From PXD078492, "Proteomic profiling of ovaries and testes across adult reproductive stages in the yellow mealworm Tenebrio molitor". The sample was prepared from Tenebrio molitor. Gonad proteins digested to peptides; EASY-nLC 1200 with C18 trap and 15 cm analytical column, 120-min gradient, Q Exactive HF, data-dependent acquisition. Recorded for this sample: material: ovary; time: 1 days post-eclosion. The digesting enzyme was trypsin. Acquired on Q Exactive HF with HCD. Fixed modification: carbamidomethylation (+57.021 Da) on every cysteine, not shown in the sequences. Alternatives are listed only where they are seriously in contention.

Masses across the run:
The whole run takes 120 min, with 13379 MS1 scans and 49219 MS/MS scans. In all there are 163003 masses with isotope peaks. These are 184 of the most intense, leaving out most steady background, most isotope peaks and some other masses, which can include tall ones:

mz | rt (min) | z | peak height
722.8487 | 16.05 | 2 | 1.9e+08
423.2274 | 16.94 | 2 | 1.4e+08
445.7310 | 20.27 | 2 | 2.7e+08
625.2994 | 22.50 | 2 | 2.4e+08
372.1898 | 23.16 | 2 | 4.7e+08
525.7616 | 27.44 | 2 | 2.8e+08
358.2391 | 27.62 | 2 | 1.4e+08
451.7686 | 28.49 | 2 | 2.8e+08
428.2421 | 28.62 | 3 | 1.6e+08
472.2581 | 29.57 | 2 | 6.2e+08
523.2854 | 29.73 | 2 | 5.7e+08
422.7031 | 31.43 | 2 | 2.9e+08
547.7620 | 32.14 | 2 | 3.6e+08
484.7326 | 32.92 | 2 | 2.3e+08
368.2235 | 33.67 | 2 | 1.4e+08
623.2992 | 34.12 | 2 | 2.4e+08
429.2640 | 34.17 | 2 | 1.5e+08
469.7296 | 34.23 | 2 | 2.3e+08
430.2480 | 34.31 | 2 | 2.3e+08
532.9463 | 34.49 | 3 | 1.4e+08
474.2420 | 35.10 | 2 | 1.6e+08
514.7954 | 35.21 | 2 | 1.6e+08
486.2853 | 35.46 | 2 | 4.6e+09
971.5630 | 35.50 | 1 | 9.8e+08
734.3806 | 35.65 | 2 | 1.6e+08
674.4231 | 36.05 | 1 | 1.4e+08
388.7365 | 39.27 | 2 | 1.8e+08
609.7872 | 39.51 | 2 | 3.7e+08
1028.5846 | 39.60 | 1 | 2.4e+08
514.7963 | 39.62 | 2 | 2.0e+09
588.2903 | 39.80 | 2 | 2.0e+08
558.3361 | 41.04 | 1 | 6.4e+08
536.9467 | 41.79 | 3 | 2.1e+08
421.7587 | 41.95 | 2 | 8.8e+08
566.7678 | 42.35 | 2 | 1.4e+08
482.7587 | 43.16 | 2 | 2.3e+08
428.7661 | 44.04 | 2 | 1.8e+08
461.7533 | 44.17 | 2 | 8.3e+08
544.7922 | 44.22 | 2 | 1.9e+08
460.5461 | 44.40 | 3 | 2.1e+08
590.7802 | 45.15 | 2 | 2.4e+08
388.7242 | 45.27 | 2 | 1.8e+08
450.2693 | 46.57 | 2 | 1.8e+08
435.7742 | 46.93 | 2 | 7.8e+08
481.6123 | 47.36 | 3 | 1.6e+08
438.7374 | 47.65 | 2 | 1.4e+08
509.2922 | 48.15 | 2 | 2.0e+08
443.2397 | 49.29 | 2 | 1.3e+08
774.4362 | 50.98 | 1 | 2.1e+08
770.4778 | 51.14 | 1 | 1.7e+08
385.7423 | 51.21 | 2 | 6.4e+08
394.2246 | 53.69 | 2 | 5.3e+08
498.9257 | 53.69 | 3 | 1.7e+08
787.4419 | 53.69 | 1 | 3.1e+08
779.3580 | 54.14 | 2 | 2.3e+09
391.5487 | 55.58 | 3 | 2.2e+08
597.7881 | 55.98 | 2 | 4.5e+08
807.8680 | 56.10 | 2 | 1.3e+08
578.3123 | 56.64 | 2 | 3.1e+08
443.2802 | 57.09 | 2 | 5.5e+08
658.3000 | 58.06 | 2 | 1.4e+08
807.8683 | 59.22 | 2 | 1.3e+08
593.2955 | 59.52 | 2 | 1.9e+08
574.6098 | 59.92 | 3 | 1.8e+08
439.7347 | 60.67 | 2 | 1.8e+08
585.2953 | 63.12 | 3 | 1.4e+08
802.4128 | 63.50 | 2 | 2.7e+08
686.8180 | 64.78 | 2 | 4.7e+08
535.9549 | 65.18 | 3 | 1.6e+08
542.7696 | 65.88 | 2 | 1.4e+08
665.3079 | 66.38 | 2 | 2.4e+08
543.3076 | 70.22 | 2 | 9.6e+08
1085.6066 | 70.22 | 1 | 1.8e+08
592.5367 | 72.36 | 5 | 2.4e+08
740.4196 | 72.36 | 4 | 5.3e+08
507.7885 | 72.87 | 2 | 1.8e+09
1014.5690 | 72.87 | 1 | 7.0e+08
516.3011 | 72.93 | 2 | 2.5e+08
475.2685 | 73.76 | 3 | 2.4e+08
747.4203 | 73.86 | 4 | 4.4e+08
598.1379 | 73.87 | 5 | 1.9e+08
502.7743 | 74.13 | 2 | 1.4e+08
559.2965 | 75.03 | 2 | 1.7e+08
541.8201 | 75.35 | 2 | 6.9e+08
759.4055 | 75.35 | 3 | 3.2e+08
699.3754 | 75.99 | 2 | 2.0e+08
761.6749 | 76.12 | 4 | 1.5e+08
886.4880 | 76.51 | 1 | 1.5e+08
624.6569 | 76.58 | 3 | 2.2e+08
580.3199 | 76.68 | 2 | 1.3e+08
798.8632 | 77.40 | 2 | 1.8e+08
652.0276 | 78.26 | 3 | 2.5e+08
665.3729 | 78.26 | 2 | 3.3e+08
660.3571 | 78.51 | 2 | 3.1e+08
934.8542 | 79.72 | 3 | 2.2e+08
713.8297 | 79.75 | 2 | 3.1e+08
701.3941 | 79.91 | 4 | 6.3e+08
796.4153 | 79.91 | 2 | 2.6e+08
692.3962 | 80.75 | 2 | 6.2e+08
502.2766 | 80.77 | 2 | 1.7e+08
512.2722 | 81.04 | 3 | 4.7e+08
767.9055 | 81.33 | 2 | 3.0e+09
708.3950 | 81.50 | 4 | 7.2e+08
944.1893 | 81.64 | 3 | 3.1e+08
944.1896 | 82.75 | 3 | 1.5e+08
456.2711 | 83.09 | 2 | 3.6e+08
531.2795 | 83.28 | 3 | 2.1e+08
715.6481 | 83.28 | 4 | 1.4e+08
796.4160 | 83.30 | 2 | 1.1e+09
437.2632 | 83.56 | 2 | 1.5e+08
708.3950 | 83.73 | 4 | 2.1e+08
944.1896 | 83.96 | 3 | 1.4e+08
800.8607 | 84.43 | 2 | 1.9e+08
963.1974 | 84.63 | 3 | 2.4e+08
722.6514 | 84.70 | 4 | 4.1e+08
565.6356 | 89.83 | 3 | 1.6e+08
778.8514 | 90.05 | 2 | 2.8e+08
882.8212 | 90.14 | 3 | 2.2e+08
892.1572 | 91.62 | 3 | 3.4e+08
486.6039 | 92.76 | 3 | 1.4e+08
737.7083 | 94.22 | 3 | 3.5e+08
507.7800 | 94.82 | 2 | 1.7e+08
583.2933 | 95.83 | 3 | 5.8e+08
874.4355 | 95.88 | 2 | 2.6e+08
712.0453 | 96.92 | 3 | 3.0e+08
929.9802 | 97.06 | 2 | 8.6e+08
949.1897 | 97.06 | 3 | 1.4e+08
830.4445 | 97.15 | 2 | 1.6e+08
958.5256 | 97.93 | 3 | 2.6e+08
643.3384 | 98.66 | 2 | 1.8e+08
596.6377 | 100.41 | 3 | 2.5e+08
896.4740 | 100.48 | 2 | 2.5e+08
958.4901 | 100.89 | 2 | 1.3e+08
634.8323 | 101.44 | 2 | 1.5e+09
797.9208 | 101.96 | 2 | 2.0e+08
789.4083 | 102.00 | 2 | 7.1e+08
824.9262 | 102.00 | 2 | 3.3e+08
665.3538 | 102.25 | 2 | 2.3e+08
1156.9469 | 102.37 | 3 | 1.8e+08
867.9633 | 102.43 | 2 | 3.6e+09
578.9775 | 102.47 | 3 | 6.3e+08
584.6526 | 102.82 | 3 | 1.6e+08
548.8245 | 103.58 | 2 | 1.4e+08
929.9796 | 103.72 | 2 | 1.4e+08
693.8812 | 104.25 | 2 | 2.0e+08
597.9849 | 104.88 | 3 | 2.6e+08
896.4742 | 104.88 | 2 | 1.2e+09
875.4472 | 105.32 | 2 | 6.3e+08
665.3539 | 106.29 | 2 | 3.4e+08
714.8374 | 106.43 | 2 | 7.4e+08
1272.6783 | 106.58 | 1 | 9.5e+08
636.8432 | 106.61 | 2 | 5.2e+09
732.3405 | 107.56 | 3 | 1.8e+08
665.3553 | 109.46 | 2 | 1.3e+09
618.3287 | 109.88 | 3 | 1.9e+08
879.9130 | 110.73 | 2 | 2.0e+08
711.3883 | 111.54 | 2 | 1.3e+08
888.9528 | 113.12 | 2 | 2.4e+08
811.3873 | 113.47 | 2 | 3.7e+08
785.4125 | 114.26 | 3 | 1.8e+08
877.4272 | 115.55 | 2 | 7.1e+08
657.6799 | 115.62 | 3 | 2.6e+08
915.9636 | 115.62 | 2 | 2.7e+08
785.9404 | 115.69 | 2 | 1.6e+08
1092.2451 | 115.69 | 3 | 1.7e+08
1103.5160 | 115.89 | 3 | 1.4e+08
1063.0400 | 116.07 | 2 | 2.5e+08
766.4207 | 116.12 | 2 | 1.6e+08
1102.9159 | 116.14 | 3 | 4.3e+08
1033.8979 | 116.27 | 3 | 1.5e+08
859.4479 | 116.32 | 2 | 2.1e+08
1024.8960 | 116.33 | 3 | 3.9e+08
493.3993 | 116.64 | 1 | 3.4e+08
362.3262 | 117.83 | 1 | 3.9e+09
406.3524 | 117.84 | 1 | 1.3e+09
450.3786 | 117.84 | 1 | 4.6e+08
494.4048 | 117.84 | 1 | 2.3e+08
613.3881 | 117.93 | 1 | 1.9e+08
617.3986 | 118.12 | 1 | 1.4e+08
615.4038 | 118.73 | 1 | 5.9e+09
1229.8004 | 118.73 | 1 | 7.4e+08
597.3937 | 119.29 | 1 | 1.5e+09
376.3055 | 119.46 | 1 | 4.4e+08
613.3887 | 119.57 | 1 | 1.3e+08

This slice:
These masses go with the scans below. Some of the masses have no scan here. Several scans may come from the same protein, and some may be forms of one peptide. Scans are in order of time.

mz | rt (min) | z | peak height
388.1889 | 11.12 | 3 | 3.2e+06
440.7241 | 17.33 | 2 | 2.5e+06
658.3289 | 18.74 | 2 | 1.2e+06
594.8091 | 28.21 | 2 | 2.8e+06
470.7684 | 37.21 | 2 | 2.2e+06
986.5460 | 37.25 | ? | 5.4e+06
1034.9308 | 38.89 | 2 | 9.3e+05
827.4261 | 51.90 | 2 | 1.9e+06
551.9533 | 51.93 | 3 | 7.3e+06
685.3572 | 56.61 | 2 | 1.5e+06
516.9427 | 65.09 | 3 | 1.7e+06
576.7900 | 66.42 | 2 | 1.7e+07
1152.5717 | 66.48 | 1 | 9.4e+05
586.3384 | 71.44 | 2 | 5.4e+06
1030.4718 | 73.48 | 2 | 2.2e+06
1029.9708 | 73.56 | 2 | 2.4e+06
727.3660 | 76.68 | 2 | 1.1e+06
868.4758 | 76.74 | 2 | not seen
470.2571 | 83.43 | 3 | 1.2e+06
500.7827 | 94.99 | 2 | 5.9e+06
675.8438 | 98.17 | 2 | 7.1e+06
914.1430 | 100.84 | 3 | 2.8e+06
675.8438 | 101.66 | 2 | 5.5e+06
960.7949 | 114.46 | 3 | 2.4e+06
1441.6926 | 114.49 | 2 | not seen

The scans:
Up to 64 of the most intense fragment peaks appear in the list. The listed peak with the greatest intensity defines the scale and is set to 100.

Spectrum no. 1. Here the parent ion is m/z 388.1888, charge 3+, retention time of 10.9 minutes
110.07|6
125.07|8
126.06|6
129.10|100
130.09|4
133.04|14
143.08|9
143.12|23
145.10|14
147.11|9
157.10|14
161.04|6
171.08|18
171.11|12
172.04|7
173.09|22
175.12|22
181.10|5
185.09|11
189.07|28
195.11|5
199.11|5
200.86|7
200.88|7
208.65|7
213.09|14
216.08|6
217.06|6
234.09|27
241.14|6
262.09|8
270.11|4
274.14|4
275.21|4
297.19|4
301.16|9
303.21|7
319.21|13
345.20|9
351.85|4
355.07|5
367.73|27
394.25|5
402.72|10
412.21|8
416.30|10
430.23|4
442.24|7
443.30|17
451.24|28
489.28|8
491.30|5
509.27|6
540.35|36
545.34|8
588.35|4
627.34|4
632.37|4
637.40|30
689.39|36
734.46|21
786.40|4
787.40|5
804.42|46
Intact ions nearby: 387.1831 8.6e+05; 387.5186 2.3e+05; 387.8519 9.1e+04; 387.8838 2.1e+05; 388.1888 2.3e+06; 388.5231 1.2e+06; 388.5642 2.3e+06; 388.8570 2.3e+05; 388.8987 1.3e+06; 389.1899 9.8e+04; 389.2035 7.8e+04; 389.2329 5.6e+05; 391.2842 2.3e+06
Peptide matches: {"CTPDGSELKR": 0.99}
Protein: Chemosensory protein CSP4 mRNA (GEV33_003105, A0A0C5DMM4)
Assignments:
133.04 a1
175.12 y1
208.65 y3^2+
234.09 a2
262.09 b2
270.11 internal PDG
301.16 y8^3+
303.21 y2
345.20 y6^2+
402.72 y7^2+
416.30 y3
442.24 y8-H2O^2+
451.24 y8^2+
545.34 y4
632.37 y5
689.39 y6
787.40 y7-NH3
804.42 y7
Probably co-isolated: GVTATPPPPAKK (3+), giving y1 147.11, b2 157.10, y2 275.21, b5 430.23, y4 443.30, y5 540.35, y6 637.40, y7 734.46

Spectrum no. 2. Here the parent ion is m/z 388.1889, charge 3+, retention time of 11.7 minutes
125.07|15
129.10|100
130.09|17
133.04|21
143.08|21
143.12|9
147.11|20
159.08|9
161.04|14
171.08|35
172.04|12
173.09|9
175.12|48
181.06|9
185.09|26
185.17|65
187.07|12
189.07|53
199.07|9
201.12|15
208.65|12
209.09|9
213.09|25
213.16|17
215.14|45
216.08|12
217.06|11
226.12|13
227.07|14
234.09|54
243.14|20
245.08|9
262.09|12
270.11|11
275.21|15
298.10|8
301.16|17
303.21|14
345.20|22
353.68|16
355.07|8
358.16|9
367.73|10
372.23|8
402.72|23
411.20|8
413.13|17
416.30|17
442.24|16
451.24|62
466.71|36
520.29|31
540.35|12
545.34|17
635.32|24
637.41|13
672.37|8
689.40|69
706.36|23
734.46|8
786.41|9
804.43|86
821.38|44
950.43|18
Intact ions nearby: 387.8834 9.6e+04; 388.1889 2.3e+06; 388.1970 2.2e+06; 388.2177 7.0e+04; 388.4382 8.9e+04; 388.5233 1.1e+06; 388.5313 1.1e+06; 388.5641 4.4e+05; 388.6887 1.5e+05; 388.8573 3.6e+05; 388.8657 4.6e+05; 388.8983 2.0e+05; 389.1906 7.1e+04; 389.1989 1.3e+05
The same precursor as scan 1. Shared peaks include that scan's y3^2+, y4, y6, y6^2+, y7, y7^2+, y8^2+ and y8^3+.
Peptide matches: {"CTPDGSELKR": 0.99}
Protein: Chemosensory protein CSP4 mRNA (GEV33_003105, A0A0C5DMM4)
Assignments:
133.04 a1
175.12 y1
208.65 y3^2+
234.09 a2
262.09 b2
270.11 internal PDG
301.16 y8^3+
303.21 y2
345.20 y6^2+
402.72 y7^2+
416.30 y3
442.24 y8-H2O^2+
451.24 y8^2+
545.34 y4
672.37 y6-NH3
689.40 y6
786.41 y7-H2O
804.43 y7
Probably co-isolated: VLEDADMNKK (3+), giving y1 147.11, b2 213.16, y2 275.21, y4 520.29, y5 635.32, y6 706.36, y7 821.38, y8 950.43

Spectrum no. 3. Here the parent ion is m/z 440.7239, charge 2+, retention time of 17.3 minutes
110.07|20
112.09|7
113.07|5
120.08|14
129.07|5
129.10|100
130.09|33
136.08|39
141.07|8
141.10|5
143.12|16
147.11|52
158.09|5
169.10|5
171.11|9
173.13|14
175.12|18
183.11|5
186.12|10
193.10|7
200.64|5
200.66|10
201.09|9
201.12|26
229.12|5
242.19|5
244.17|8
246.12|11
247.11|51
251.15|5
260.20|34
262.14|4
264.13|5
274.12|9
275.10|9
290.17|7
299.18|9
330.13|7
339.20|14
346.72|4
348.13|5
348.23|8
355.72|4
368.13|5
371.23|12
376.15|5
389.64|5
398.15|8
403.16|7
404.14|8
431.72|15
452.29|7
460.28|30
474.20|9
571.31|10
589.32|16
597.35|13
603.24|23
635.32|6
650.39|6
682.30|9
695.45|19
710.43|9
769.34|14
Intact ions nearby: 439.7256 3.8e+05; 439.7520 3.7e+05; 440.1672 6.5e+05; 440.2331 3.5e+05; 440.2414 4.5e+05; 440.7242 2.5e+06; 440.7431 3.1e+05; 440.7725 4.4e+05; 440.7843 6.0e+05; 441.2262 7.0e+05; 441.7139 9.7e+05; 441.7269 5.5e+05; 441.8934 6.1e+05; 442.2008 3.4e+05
Peptide matches: {"QYEAELK": 0.85}
Protein: Chemosensory protein CSP4 mRNA (GEV33_003105, A0A0C5DMM4)
Assignments:
129.10 y1-H2O
130.09 y1-NH3
136.08 imm. Y
147.11 y1
242.19 y2-H2O
260.20 y2
264.13 a2
274.12 b2-H2O
275.10 b2-NH3
330.13 internal EAE
371.23 y3-H2O
403.16 b3-H2O
404.14 b3-NH3
431.72 precursor-H2O^2+
460.28 y4
474.20 b4-H2O
571.31 y5-H2O
589.32 y5
603.24 b5-H2O

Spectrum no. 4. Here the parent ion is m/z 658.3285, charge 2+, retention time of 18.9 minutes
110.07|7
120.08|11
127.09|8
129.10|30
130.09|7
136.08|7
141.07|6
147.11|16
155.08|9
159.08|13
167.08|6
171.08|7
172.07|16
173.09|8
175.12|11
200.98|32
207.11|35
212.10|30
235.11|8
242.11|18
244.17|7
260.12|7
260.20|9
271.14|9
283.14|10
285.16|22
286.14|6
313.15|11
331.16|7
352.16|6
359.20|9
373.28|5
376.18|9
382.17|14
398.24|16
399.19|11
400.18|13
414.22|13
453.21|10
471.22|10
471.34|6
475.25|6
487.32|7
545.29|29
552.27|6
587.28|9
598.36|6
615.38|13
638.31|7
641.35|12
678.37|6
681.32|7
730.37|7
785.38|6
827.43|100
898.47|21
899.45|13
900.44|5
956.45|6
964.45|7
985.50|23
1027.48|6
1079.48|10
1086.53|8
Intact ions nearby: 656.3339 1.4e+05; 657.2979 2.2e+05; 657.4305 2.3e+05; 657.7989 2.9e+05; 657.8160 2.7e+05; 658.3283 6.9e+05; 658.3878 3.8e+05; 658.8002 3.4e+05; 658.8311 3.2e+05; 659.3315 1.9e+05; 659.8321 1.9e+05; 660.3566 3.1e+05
Peptide matches: {"ASATSAPANPTAEK": 0.99}
Protein: Protein Wnt (GEV33_012642, A0A8J6H961)
Assignments:
129.10 y1-H2O
130.09 y1-NH3
141.07 b2-H2O
147.11 y1
159.08 b2
212.10 b3-H2O
242.11 internal SAT-H2O
260.12 internal SAT
283.14 internal PAN
313.15 b4-H2O
331.16 b4
399.19 internal PTAE
400.18 b5-H2O
414.22 y8^2+
471.22 b6-H2O
545.29 y5
730.37 y7
827.43 y8
898.47 y9
985.50 y10
1086.53 y11

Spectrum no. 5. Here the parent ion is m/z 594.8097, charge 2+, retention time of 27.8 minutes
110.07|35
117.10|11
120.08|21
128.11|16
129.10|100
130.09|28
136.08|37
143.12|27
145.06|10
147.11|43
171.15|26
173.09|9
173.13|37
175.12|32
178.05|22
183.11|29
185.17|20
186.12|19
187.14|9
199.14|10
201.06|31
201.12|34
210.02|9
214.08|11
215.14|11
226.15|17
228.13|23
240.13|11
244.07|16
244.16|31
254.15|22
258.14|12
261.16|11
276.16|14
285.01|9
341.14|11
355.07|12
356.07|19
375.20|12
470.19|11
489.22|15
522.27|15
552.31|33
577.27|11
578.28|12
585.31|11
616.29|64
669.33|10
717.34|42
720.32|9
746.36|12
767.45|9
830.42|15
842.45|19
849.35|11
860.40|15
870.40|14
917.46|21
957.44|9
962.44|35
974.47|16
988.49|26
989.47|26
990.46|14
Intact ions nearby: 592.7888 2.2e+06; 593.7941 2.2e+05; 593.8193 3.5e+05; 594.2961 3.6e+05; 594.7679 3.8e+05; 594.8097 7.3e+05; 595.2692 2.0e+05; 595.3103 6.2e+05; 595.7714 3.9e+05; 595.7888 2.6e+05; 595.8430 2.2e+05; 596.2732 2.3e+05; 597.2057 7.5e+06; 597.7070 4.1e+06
Peptide matches: {"VTASITPDQEK": 0.99}
Protein: Protein Wnt (GEV33_012642, A0A8J6H961)
Assignments:
129.10 y1-H2O
130.09 y1-NH3
147.11 y1
173.13 a2
183.11 b2-H2O
201.12 b2
244.16 a3
254.15 b3-H2O
258.14 y2-H2O
276.16 y2
341.14 internal PDQ
470.19 internal PDQE
616.29 y5
717.34 y6
830.42 y7
917.46 y8
988.49 y9
Probably co-isolated: GSSSSNFFNNK (2+), giving b2 145.06, y2 261.16, y3 375.20, y4 522.27, y5 669.33, y7 870.40, y8 957.44

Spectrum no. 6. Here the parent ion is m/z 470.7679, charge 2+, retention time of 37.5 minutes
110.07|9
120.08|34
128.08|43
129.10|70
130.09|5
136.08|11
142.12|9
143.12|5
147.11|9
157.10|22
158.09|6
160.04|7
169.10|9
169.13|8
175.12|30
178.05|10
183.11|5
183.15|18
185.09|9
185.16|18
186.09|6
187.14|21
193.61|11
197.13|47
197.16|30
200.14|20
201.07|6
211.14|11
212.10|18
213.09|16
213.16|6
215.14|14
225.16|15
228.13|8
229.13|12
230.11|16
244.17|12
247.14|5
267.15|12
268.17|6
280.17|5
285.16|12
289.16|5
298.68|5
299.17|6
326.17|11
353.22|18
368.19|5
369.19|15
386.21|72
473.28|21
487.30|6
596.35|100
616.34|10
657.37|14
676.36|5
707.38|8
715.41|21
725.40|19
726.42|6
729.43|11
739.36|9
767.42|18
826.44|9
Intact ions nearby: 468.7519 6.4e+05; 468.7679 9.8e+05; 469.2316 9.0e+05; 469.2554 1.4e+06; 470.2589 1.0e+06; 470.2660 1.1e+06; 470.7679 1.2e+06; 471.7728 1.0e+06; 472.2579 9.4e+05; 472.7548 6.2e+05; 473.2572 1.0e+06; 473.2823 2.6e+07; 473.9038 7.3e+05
Peptide matches: {"LTEPIPGGR via the M+1 peak": 0.99}
Protein: Uncharacterized protein (GEV33_009985, A0A8J6HDR4)
Assignments:
158.09 y1-NH3
175.12 y1
187.14 a2
193.61 y4^2+
197.13 b2-H2O
212.10 internal PGG
215.14 b2
268.17 internal IPG
289.16 y3
298.68 y6^2+
326.17 b3-H2O
369.19 y4-NH3
386.21 y4
596.35 y6
707.38 y7-H2O
725.40 y7
826.44 y8

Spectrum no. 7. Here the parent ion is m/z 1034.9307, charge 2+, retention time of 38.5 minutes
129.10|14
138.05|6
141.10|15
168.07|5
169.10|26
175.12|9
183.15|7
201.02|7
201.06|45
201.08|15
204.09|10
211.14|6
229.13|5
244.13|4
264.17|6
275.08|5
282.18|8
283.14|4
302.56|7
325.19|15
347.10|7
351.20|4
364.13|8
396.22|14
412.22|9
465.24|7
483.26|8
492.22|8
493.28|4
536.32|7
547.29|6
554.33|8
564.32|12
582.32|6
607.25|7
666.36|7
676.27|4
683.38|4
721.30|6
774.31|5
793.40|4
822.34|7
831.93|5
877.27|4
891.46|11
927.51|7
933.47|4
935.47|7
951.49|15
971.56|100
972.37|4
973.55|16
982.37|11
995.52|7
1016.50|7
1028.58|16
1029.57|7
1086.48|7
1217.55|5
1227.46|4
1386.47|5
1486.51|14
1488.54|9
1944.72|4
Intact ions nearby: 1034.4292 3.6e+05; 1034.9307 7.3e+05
Peptide matches: none found

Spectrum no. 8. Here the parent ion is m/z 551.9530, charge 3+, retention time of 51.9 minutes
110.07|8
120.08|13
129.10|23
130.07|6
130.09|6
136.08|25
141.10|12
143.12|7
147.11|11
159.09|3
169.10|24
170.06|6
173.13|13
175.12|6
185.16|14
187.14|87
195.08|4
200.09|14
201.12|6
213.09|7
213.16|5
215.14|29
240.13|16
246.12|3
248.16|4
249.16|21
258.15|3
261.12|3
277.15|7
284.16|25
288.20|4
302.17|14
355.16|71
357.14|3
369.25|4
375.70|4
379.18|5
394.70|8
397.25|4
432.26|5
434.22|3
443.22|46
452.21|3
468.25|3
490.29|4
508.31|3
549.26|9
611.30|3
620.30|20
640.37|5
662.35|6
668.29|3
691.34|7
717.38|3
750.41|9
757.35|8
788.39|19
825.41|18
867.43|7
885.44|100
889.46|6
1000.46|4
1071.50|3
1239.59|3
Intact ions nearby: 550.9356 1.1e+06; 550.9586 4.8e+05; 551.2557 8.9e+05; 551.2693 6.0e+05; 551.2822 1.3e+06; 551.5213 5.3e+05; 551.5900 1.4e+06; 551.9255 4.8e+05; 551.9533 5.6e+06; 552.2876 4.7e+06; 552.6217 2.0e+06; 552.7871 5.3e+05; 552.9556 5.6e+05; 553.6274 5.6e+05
Peptide matches: {"TLSLPAADPPSGDREK": 0.99}
Protein: Uncharacterized protein (GEV33_000688, A0A8J6HXZ1)
Assignments:
129.10 y1-H2O
130.09 y1-NH3
141.10 internal PA-CO
147.11 y1
169.10 internal PA
173.13 internal LS-CO
187.14 a2
201.12 internal LS
213.09 internal DP
215.14 b2
240.13 internal PAA
258.15 y2-H2O
284.16 b3-H2O
302.17 b3
355.16 internal PAAD
357.14 internal PSGD
394.70 y7^2+
397.25 b4-H2O
432.26 y3
434.22 y8-H2O^2+
443.22 y8^2+
452.21 internal PAADP
549.26 internal PAADPP
611.30 y12-H2O^2+
620.30 y12^2+
691.34 y6
788.39 y7
867.43 y8-H2O
885.44 y8
1000.46 y9
1071.50 y10
1239.59 y12

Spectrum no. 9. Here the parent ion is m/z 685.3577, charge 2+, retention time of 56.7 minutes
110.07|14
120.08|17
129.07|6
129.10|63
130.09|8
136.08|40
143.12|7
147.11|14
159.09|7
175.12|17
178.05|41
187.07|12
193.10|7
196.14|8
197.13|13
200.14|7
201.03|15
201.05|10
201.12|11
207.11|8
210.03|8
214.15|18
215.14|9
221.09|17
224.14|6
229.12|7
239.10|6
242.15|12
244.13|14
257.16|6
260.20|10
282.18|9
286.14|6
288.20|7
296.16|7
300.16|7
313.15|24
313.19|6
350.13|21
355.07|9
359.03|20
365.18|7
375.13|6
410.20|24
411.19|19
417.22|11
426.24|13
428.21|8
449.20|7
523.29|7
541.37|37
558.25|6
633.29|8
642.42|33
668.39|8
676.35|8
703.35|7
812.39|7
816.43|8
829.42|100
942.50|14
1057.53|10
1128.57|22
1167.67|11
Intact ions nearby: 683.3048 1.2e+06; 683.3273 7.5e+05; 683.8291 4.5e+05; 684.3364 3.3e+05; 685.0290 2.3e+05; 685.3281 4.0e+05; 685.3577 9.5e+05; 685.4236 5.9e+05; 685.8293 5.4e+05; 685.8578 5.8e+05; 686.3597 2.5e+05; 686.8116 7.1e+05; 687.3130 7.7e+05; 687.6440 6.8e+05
Peptide matches: {"QLADIPVTDQNR": 0.99}
Protein: Protein Wnt (GEV33_012642, A0A8J6H961)
Assignments:
175.12 y1
214.15 a2
224.14 b2-H2O
242.15 b2
296.16 b3-NH3
300.16 internal LAD
313.19 b3
410.20 b4-H2O
411.19 b4-NH3
417.22 y3
428.21 b4
523.29 b5-H2O
633.29 y5
676.35 precursor-H2O^2+
812.39 y7-NH3
829.42 y7
942.50 y8
1057.53 y9
1128.57 y10

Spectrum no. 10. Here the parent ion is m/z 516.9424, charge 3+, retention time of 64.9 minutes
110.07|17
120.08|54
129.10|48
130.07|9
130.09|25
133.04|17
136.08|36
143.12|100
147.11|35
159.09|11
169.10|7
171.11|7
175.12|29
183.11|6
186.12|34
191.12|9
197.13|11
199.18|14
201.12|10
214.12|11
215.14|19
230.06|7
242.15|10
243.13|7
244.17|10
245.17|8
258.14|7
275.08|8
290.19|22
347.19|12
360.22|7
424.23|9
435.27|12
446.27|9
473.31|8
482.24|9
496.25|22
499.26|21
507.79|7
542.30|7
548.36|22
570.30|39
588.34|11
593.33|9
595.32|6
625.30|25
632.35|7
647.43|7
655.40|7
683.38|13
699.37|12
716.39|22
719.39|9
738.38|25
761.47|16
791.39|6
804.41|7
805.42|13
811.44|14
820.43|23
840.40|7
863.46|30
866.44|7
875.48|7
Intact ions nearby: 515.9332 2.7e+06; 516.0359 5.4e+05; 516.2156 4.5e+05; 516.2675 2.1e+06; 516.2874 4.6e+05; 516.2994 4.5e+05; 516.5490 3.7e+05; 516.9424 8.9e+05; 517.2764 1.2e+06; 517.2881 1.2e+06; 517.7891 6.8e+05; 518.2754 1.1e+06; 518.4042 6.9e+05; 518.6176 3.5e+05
Peptide matches: {"RENVALQLESAYR": 0.99}
Protein: Protein Wnt (GEV33_012642, A0A8J6H961)
Assignments:
136.08 imm. Y
175.12 y1
482.24 b4-NH3
496.25 y4
499.26 b4
542.30 a5
570.30 b5
625.30 y5
683.38 b6
738.38 y6
811.44 b7
866.44 y7

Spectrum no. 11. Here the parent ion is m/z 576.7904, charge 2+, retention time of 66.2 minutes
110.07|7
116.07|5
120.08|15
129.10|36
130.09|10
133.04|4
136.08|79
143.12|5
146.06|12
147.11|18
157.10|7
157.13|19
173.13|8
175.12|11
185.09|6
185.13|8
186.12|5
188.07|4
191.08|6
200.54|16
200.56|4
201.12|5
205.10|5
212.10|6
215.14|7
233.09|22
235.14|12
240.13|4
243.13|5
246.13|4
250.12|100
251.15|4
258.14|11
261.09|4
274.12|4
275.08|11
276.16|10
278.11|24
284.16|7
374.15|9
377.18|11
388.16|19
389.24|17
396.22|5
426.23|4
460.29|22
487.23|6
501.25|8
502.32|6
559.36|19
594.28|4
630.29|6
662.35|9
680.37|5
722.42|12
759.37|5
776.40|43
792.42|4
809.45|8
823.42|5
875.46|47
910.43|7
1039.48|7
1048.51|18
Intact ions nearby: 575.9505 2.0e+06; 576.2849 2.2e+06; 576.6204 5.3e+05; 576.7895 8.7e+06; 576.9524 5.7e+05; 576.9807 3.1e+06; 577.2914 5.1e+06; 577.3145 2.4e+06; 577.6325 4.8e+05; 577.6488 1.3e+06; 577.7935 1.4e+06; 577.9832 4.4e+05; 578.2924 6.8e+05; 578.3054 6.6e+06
Peptide matches: {"NYVNCLLEK": 0.99}
Protein: Chemosensory protein CSP4 mRNA (GEV33_003105, A0A0C5DMM4)
Assignments:
129.10 y1-H2O
130.09 y1-NH3
133.04 imm. C(cam)
136.08 imm. Y
147.11 y1
215.14 internal LE-CO
243.13 internal LE
246.13 internal CL-CO
250.12 a2
258.14 y2-H2O
261.09 b2-NH3
274.12 internal CL
275.08 internal NC
276.16 y2
278.11 b2
374.15 internal VNC
377.18 b3
388.16 internal NCL
389.24 y3
487.23 internal VNCL
501.25 internal NCLL
502.32 y4
662.35 y5
759.37 y6-NH3
776.40 y6
875.46 y7
Probably co-isolated: TKHLLDDPSYVATLR (3+), giving y1 175.12, y4 460.29, y5 559.36, y6 722.42, y7 809.45

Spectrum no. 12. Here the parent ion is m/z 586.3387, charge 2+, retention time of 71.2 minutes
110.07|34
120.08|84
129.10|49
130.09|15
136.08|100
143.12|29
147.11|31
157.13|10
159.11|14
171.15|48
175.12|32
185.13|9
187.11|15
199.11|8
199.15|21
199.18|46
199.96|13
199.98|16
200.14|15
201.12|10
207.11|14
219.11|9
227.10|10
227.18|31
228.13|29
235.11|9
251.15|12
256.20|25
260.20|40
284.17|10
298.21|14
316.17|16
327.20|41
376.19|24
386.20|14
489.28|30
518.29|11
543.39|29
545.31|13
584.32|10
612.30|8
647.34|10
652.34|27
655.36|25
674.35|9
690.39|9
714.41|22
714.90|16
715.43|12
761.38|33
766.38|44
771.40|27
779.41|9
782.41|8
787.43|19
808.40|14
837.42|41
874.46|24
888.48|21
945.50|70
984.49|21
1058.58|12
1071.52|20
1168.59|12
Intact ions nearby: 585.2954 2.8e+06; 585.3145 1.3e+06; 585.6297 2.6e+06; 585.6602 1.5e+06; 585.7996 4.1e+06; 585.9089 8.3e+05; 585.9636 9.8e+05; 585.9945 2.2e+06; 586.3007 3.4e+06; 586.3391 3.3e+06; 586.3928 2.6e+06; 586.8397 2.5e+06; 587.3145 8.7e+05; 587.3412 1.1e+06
Peptide matches: {"ILALNETIER": 0.99}
Protein: Protein Wnt (GEV33_012642, A0A8J6H961)
Assignments:
175.12 y1
199.18 a2
227.18 b2
298.21 b3
518.29 y4
647.34 y5
761.38 y6
874.46 y7
945.50 y8
1058.58 y9

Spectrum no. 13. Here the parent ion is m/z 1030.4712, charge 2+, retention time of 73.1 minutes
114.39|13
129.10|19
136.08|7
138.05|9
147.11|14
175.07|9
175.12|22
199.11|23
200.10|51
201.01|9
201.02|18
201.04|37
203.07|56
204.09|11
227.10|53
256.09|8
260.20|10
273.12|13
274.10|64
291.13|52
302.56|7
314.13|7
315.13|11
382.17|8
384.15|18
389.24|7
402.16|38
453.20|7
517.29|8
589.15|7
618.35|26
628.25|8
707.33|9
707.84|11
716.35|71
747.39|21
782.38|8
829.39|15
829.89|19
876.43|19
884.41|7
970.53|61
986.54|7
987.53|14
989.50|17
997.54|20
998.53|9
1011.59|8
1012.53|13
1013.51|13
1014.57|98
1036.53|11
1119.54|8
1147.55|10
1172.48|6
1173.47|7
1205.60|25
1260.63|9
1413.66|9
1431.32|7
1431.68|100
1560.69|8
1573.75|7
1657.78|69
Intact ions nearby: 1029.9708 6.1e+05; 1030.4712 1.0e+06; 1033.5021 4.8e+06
Peptide matches: {"SDAQPEPESELEETQELK via the M+1 peak": 0.99}
Protein: SAP domain-containing protein (GEV33_007909, A0A8J6LBV9)
Assignments:
129.10 y1-H2O
147.11 y1
175.07 a2
199.11 internal PE-CO
200.10 internal AQ
203.07 b2
227.10 internal PE
256.09 b3-H2O
260.20 y2
274.10 b3
314.13 internal PES
315.13 internal DAQ
384.15 b4-H2O
389.24 y3
402.16 b4
453.20 internal PEPE
517.29 y4
618.35 y5
628.25 b6
707.33 y12-H2O^2+
707.84 y12-NH3^2+
716.35 y12^2+
747.39 y6
829.39 y14^2+
829.89 y14^2+ isotope
876.43 y7
884.41 y15-H2O^2+
989.50 y8
1205.60 y10
1413.66 y12-H2O
1431.68 y12
1657.78 y14

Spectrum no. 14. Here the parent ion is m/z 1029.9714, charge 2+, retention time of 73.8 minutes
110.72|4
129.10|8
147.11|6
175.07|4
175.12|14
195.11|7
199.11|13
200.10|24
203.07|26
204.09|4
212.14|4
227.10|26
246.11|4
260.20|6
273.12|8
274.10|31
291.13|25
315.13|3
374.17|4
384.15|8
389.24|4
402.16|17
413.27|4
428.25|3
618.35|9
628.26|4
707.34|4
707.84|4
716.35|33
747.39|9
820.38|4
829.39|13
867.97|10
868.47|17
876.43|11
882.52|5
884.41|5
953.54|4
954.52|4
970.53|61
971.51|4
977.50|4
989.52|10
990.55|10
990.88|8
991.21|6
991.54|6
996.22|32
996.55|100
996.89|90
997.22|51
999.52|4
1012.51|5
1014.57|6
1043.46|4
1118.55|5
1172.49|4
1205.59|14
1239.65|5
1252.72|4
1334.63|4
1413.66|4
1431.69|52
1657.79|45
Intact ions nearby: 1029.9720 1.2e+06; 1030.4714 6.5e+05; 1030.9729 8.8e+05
Peptide matches: {"SDAQPEPESELEETQELK": 0.99}
Protein: SAP domain-containing protein (GEV33_007909, A0A8J6LBV9)
Assignments:
129.10 y1-H2O
147.11 y1
175.07 a2
203.07 b2
246.11 a3
260.20 y2
274.10 b3
315.13 internal DAQ
374.17 a4
384.15 b4-H2O
389.24 y3
402.16 b4
618.35 y5
628.26 b6
707.34 y12-H2O^2+
707.84 y12-NH3^2+
716.35 y12^2+
747.39 y6
820.38 y14-H2O^2+
829.39 y14^2+
876.43 y7
884.41 y15-H2O^2+
971.51 y8-H2O
989.52 y8
1118.55 y9
1205.59 y10
1334.63 y11
1413.66 y12-H2O
1431.69 y12
1657.79 y14

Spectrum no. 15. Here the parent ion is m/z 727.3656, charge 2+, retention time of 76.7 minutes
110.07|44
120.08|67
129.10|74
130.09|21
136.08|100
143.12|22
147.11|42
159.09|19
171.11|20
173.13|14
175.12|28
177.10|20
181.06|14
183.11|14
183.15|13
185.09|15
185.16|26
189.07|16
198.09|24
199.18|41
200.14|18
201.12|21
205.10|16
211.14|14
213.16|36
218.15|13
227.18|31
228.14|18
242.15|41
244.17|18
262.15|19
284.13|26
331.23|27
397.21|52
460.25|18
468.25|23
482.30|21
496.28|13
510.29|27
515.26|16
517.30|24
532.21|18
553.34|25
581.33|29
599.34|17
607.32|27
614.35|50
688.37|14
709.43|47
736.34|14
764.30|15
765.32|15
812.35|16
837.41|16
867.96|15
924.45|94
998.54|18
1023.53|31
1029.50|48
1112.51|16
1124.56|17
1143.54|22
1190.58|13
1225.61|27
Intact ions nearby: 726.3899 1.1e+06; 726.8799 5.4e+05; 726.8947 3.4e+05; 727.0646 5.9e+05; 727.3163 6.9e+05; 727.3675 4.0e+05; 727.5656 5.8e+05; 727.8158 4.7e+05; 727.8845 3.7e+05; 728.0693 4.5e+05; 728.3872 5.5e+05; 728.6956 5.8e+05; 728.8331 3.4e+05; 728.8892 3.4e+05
Peptide matches: {"GLAVTFVSEESDAK via the M+1 peak": 0.80}
Protein: RNA helicase (GEV33_009013, A0A8J6HHL1), if the peptide is right
Assignments:
120.08 imm. F
129.10 y1-H2O
130.09 y1-NH3
143.12 a2
147.11 y1
171.11 b2
200.14 y2-H2O
201.12 y2-NH3
218.15 y2
242.15 b3
765.32 y7
1112.51 y10

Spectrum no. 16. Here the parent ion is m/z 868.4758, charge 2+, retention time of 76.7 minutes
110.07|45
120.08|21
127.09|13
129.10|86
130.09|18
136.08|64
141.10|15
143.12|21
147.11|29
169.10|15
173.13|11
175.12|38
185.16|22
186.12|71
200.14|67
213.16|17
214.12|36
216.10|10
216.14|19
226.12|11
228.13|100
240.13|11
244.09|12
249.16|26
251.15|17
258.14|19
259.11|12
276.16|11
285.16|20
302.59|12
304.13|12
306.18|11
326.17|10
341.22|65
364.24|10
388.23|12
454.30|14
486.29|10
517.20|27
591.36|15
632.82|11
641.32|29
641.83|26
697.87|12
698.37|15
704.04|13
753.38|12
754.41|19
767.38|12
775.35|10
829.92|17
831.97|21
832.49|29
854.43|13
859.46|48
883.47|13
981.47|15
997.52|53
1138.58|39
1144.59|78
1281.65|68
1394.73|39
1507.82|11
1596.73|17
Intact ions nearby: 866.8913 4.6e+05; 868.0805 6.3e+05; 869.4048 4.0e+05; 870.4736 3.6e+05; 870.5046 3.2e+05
Peptide matches: {"NIILHFNQNGPVNVR via the M+1 peak": 0.99}
Protein: Uncharacterized protein (GEV33_000688, A0A8J6HXZ1)
Assignments:
110.07 imm. H
120.08 imm. F
175.12 y1
186.12 internal VN-CO
200.14 a2
214.12 internal VN
228.13 b2
251.15 internal LH
341.22 b3
364.24 internal ILH
388.23 y3
454.30 b4
591.36 b5
632.82 y11-NH3^2+
641.32 y11^2+
697.87 y12^2+
698.37 y12^2+ isotope
754.41 y13^2+
859.46 precursor-NH3^2+
883.47 y8
997.52 y9
1144.59 y10
1281.65 y11
1394.73 y12
1507.82 y13

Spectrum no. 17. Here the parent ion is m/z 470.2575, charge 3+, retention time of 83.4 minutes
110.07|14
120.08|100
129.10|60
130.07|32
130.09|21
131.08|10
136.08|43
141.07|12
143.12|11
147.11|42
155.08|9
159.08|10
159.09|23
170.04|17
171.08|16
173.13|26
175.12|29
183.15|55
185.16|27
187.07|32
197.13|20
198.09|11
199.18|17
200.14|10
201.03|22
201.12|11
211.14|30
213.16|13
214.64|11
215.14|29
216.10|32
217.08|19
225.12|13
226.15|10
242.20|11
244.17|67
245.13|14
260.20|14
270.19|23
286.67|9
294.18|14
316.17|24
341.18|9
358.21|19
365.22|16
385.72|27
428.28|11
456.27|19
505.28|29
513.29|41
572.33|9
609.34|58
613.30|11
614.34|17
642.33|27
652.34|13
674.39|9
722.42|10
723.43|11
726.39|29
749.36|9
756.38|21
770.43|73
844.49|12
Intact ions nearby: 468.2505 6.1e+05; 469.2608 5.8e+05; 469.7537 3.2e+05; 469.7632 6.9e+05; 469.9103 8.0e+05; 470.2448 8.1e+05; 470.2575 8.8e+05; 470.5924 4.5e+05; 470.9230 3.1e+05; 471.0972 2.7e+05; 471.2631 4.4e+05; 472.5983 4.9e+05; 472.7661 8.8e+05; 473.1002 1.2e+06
Peptide matches: {"ELGEPIPTHLFR": 0.90}
Protein: SAP domain-containing protein (GEV33_007909, A0A8J6LBV9)
Assignments:
110.07 imm. H
120.08 imm. F
175.12 y1
215.14 a2
225.12 b2-H2O
286.67 y4^2+
385.72 y6^2+
572.33 y4
770.43 y6
Probably co-isolated: RLWGENFFNPK (3+), giving y1 147.11, y2 244.17, b2 270.19, y3 358.21, b3 456.27, y4 505.28, b4 513.29, b5 642.33, y5 652.34, b6 756.38

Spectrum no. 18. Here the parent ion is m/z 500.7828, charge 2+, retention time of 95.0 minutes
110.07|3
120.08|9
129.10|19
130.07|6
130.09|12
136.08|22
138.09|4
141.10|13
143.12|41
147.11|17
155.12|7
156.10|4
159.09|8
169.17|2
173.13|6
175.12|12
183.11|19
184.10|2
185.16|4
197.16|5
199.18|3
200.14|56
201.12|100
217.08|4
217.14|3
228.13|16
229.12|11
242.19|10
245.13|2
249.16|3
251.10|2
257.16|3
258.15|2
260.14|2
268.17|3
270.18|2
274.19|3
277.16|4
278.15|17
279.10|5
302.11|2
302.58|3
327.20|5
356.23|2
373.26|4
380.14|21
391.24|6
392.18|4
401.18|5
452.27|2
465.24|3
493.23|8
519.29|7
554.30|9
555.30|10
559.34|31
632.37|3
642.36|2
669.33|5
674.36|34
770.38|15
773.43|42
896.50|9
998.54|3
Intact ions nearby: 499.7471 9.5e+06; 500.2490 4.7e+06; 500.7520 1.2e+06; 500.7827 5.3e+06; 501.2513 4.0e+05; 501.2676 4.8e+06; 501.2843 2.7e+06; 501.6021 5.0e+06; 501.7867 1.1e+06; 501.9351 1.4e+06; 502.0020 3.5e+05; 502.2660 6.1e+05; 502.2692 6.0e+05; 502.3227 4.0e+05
Peptide matches: {"NLVDWVVR": 0.99}
Protein: Protein Wnt (GEV33_012642, A0A8J6H961)
Assignments:
159.09 imm. W
175.12 y1
200.14 a2
228.13 b2
257.16 y2-NH3
274.19 y2
327.20 b3
356.23 y3-NH3
373.26 y3
401.18 internal VDW
559.34 y4
674.36 y5
773.43 y6

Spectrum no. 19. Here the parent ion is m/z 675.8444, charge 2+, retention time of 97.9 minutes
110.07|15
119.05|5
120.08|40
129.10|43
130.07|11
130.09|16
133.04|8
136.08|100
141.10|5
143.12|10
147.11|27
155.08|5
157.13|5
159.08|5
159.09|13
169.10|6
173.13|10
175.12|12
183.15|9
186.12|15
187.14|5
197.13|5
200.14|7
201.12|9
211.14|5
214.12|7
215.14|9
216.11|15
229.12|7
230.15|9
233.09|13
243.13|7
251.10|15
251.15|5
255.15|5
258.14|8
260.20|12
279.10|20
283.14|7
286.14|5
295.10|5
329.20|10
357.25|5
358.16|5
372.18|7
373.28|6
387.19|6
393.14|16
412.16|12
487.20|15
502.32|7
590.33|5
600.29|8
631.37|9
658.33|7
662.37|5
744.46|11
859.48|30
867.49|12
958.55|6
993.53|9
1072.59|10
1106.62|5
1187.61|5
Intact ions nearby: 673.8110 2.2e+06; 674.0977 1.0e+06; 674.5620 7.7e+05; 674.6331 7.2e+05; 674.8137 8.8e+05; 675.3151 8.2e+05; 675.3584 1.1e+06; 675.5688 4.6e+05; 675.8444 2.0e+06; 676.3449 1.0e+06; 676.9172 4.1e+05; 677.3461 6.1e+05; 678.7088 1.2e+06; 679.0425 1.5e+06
Peptide matches: {"YDNVDLEEIIK": 0.50, "YDNVDLEEILK": 0.50}
I/L variants: identical fragment masses.
Protein: Chemosensory protein CSP4 mRNA (GEV33_003105, A0A0C5DMM4)
Assignments (best match):
129.10 y1-H2O
130.09 y1-NH3
136.08 imm. Y
147.11 y1
251.10 a2
260.20 y2
279.10 b2
358.16 internal DLE
372.18 internal LEE
373.28 y3
393.14 b3
487.20 internal DLEE
502.32 y4
631.37 y5
744.46 y6
859.48 y7
958.55 y8
1072.59 y9
1187.61 y10

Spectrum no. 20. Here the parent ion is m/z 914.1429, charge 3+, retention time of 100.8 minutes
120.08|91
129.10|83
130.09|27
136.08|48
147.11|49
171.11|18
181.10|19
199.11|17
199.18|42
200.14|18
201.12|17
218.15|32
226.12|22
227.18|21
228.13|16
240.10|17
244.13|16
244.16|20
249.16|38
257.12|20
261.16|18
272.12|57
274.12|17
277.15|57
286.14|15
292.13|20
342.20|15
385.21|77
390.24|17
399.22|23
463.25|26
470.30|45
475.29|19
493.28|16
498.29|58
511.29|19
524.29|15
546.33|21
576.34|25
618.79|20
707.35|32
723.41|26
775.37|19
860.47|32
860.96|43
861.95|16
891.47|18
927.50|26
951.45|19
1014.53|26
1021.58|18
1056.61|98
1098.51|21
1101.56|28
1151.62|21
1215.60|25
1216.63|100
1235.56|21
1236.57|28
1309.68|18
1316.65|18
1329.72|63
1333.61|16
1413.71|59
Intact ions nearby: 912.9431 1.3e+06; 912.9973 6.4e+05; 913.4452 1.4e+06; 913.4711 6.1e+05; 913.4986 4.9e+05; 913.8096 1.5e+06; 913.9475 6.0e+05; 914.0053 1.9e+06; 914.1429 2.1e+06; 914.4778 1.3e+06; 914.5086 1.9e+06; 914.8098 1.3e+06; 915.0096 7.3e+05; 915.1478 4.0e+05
Peptide matches: {"QQIKPQANLFGTPTNSSGFFLGSTAK via the M+1 peak": 0.99}
Protein: Protein Wnt (GEV33_012642, A0A8J6H961)
Assignments:
120.08 imm. F
129.10 y1-H2O
130.09 y1-NH3
147.11 y1
200.14 y2-H2O
201.12 y2-NH3
218.15 y2
240.10 b2-NH3
257.12 b2
292.13 internal SGF
463.25 y5
511.29 b9^2+
524.29 internal PQANL
576.34 y6
707.35 y14^2+
723.41 b6
891.47 b8-NH3
927.50 y9
1014.53 y10
1021.58 b9
1101.56 y11
1151.62 b10-NH3
1215.60 y12
1309.68 b12-NH3
1316.65 y13
1413.71 y14

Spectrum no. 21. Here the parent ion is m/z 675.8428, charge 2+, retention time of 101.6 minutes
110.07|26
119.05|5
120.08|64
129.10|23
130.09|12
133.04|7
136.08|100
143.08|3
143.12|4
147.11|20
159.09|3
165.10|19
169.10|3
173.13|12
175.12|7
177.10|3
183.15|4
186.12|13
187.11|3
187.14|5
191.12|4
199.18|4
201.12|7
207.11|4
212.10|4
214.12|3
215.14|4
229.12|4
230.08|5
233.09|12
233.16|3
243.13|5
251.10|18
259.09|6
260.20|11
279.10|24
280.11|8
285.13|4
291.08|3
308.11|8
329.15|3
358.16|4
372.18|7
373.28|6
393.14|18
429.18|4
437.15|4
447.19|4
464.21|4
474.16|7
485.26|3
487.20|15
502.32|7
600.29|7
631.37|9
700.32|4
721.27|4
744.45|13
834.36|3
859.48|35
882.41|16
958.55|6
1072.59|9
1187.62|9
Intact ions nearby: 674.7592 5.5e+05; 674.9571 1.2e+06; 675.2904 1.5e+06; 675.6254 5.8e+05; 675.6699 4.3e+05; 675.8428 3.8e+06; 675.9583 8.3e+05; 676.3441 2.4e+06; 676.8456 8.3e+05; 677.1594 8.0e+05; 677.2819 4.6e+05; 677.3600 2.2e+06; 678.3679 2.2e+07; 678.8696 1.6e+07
Peptide matches: {"YDNVDLEEIIK": 0.50, "YDNVDLEEILK": 0.50}
I/L variants: identical fragment masses.
Protein: Chemosensory protein CSP4 mRNA (GEV33_003105, A0A0C5DMM4)
Assignments (best match):
129.10 y1-H2O
130.09 y1-NH3
136.08 imm. Y
147.11 y1
186.12 internal NV-CO
201.12 internal DL-CO
214.12 internal NV
215.14 internal LE-CO
229.12 internal DL
230.08 internal DN
243.13 internal LE
251.10 a2
259.09 internal EE
260.20 y2
279.10 b2
329.15 internal DNV
358.16 internal DLE
372.18 internal LEE
373.28 y3
393.14 b3
485.26 internal LEEI
487.20 internal DLEE
502.32 y4
631.37 y5
744.45 y6
859.48 y7
958.55 y8
1072.59 y9
1187.62 y10

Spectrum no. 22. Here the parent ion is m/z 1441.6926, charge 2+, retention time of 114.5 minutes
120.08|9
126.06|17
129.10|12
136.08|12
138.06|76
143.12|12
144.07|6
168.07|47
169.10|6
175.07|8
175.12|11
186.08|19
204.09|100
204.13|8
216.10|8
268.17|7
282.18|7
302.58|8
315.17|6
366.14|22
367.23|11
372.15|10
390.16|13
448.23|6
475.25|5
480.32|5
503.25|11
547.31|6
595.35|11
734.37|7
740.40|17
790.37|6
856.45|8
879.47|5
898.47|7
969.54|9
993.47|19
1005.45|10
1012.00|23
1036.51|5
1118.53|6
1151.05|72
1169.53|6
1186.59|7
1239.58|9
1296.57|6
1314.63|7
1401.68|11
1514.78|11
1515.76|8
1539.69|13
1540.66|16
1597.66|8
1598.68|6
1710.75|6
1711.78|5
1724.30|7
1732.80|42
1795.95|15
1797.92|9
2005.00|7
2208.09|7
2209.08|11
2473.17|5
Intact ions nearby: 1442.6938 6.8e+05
Peptide matches: {"VGWSLLDTGLQLGEDKYSYGYESSGR via the M+2 peak": 0.60}
Protein: SAP domain-containing protein (GEV33_007909, A0A8J6LBV9), if the peptide is right
Assignments:
129.10 a2
136.08 imm. Y
175.12 y1
1169.53 y21^2+
1296.57 y11
1540.66 y13
1597.66 y14
1710.75 y15

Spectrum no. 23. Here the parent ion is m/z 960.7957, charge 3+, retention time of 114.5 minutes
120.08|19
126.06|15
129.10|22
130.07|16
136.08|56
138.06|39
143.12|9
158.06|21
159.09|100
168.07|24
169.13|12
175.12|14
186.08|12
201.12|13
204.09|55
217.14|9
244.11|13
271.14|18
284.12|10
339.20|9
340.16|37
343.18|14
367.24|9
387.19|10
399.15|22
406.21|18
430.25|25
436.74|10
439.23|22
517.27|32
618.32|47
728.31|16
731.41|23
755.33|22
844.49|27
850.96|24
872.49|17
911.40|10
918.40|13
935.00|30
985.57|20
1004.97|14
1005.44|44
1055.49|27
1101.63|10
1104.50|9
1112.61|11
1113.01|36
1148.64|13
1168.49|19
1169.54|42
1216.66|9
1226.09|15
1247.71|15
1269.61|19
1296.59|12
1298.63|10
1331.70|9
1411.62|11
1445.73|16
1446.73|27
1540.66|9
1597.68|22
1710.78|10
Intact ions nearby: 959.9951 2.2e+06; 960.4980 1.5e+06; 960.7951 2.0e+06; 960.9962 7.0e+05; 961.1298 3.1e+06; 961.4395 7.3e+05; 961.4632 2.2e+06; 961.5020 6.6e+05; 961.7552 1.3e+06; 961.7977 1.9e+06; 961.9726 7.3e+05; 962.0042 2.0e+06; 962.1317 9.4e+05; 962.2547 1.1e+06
Peptide matches: {"VGWSLLDTGLQLGEDKYSYGYESSGR": 0.99}
Protein: SAP domain-containing protein (GEV33_007909, A0A8J6LBV9)
Assignments:
129.10 a2
136.08 imm. Y
159.09 imm. W
175.12 y1
201.12 internal SL
244.11 internal GW
343.18 b3
387.19 internal LDTG
406.21 y4
755.33 y7
911.40 y16-NH3^2+
918.40 y8
1004.97 y18^2+
1055.49 y19^2+
1104.50 y20-NH3^2+
1113.01 y20^2+
1168.49 y10
1169.54 y21^2+
1226.09 y22^2+
1269.61 y23^2+
1296.59 y11
1411.62 y12
1540.66 y13
1597.68 y14
1710.78 y15

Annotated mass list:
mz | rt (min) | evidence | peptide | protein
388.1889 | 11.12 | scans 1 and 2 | CTPDGSELKR | Chemosensory protein CSP4 mRNA (A0A0C5DMM4)
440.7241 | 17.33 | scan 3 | QYEAELK | Chemosensory protein CSP4 mRNA (A0A0C5DMM4)
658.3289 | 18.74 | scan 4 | ASATSAPANPTAEK | Protein Wnt (A0A8J6H961)
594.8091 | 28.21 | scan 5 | VTASITPDQEK | Protein Wnt (A0A8J6H961)
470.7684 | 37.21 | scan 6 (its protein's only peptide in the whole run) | LTEPIPGGR via the M+1 peak | Uncharacterized protein (A0A8J6HDR4) (rests on one peptide)
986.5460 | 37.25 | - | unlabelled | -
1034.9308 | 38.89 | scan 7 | unlabelled | -
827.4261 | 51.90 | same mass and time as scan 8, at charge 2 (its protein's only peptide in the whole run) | TLSLPAADPPSGDREK | Uncharacterized protein (A0A8J6HXZ1) (rests on one peptide)
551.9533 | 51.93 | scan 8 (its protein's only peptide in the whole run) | TLSLPAADPPSGDREK | Uncharacterized protein (A0A8J6HXZ1) (rests on one peptide)
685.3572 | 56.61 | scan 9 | QLADIPVTDQNR | Protein Wnt (A0A8J6H961)
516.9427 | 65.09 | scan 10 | RENVALQLESAYR | Protein Wnt (A0A8J6H961)
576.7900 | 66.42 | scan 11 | NYVNCLLEK | Chemosensory protein CSP4 mRNA (A0A0C5DMM4)
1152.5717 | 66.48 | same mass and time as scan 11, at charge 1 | NYVNCLLEK | Chemosensory protein CSP4 mRNA (A0A0C5DMM4)
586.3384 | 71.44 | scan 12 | ILALNETIER | Protein Wnt (A0A8J6H961)
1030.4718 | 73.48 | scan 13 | SDAQPEPESELEETQELK via the M+1 peak | SAP domain-containing protein (A0A8J6LBV9)
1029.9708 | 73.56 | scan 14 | SDAQPEPESELEETQELK | SAP domain-containing protein (A0A8J6LBV9)
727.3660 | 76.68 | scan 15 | GLAVTFVSEESDAK via the M+1 peak (uncertain) | RNA helicase (A0A8J6HHL1), if the peptide is right
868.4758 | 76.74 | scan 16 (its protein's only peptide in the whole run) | NIILHFNQNGPVNVR via the M+1 peak | Uncharacterized protein (A0A8J6HXZ1) (rests on one peptide)
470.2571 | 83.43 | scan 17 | ELGEPIPTHLFR | SAP domain-containing protein (A0A8J6LBV9)
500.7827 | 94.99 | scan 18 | NLVDWVVR | Protein Wnt (A0A8J6H961)
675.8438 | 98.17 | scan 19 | YDNVDLEEIIK (I or L uncertain) | Chemosensory protein CSP4 mRNA (A0A0C5DMM4)
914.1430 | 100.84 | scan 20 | QQIKPQANLFGTPTNSSGFFLGSTAK via the M+1 peak | Protein Wnt (A0A8J6H961)
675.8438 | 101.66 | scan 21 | YDNVDLEEIIK (I or L uncertain) | Chemosensory protein CSP4 mRNA (A0A0C5DMM4)
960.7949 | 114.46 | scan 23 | VGWSLLDTGLQLGEDKYSYGYESSGR | SAP domain-containing protein (A0A8J6LBV9)
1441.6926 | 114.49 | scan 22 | VGWSLLDTGLQLGEDKYSYGYESSGR via the M+2 peak (uncertain) | SAP domain-containing protein (A0A8J6LBV9), if the peptide is right

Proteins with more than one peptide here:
- Scans 1, 2, 3, 11, 19 and 21: 4 peptides of Chemosensory protein CSP4 mRNA (GEV33_003105, A0A0C5DMM4). These scans cover residues 30-40, 47-55, 58-67 and 119-125 of its 129 residues.
- Scans 4, 5, 9, 10, 12, 18 and 20: 7 peptides of Protein Wnt (GEV33_012642, A0A8J6H961). These scans cover residues 172-197, 364-373, 405-416, 544-557, 690-702, 733-740 and 742-752 of its 768 residues.
- Scans 8 and 16: 2 peptides of Uncharacterized protein (GEV33_000688, A0A8J6HXZ1). These scans cover residues 35-49 and 101-116 of its 350 residues.
- Scans 13, 14, 17 and 23: 3 peptides of SAP domain-containing protein (GEV33_007909, A0A8J6LBV9). These scans cover residues 135-152 and 471-508 of its 716 residues. Scan 22 may belong here too.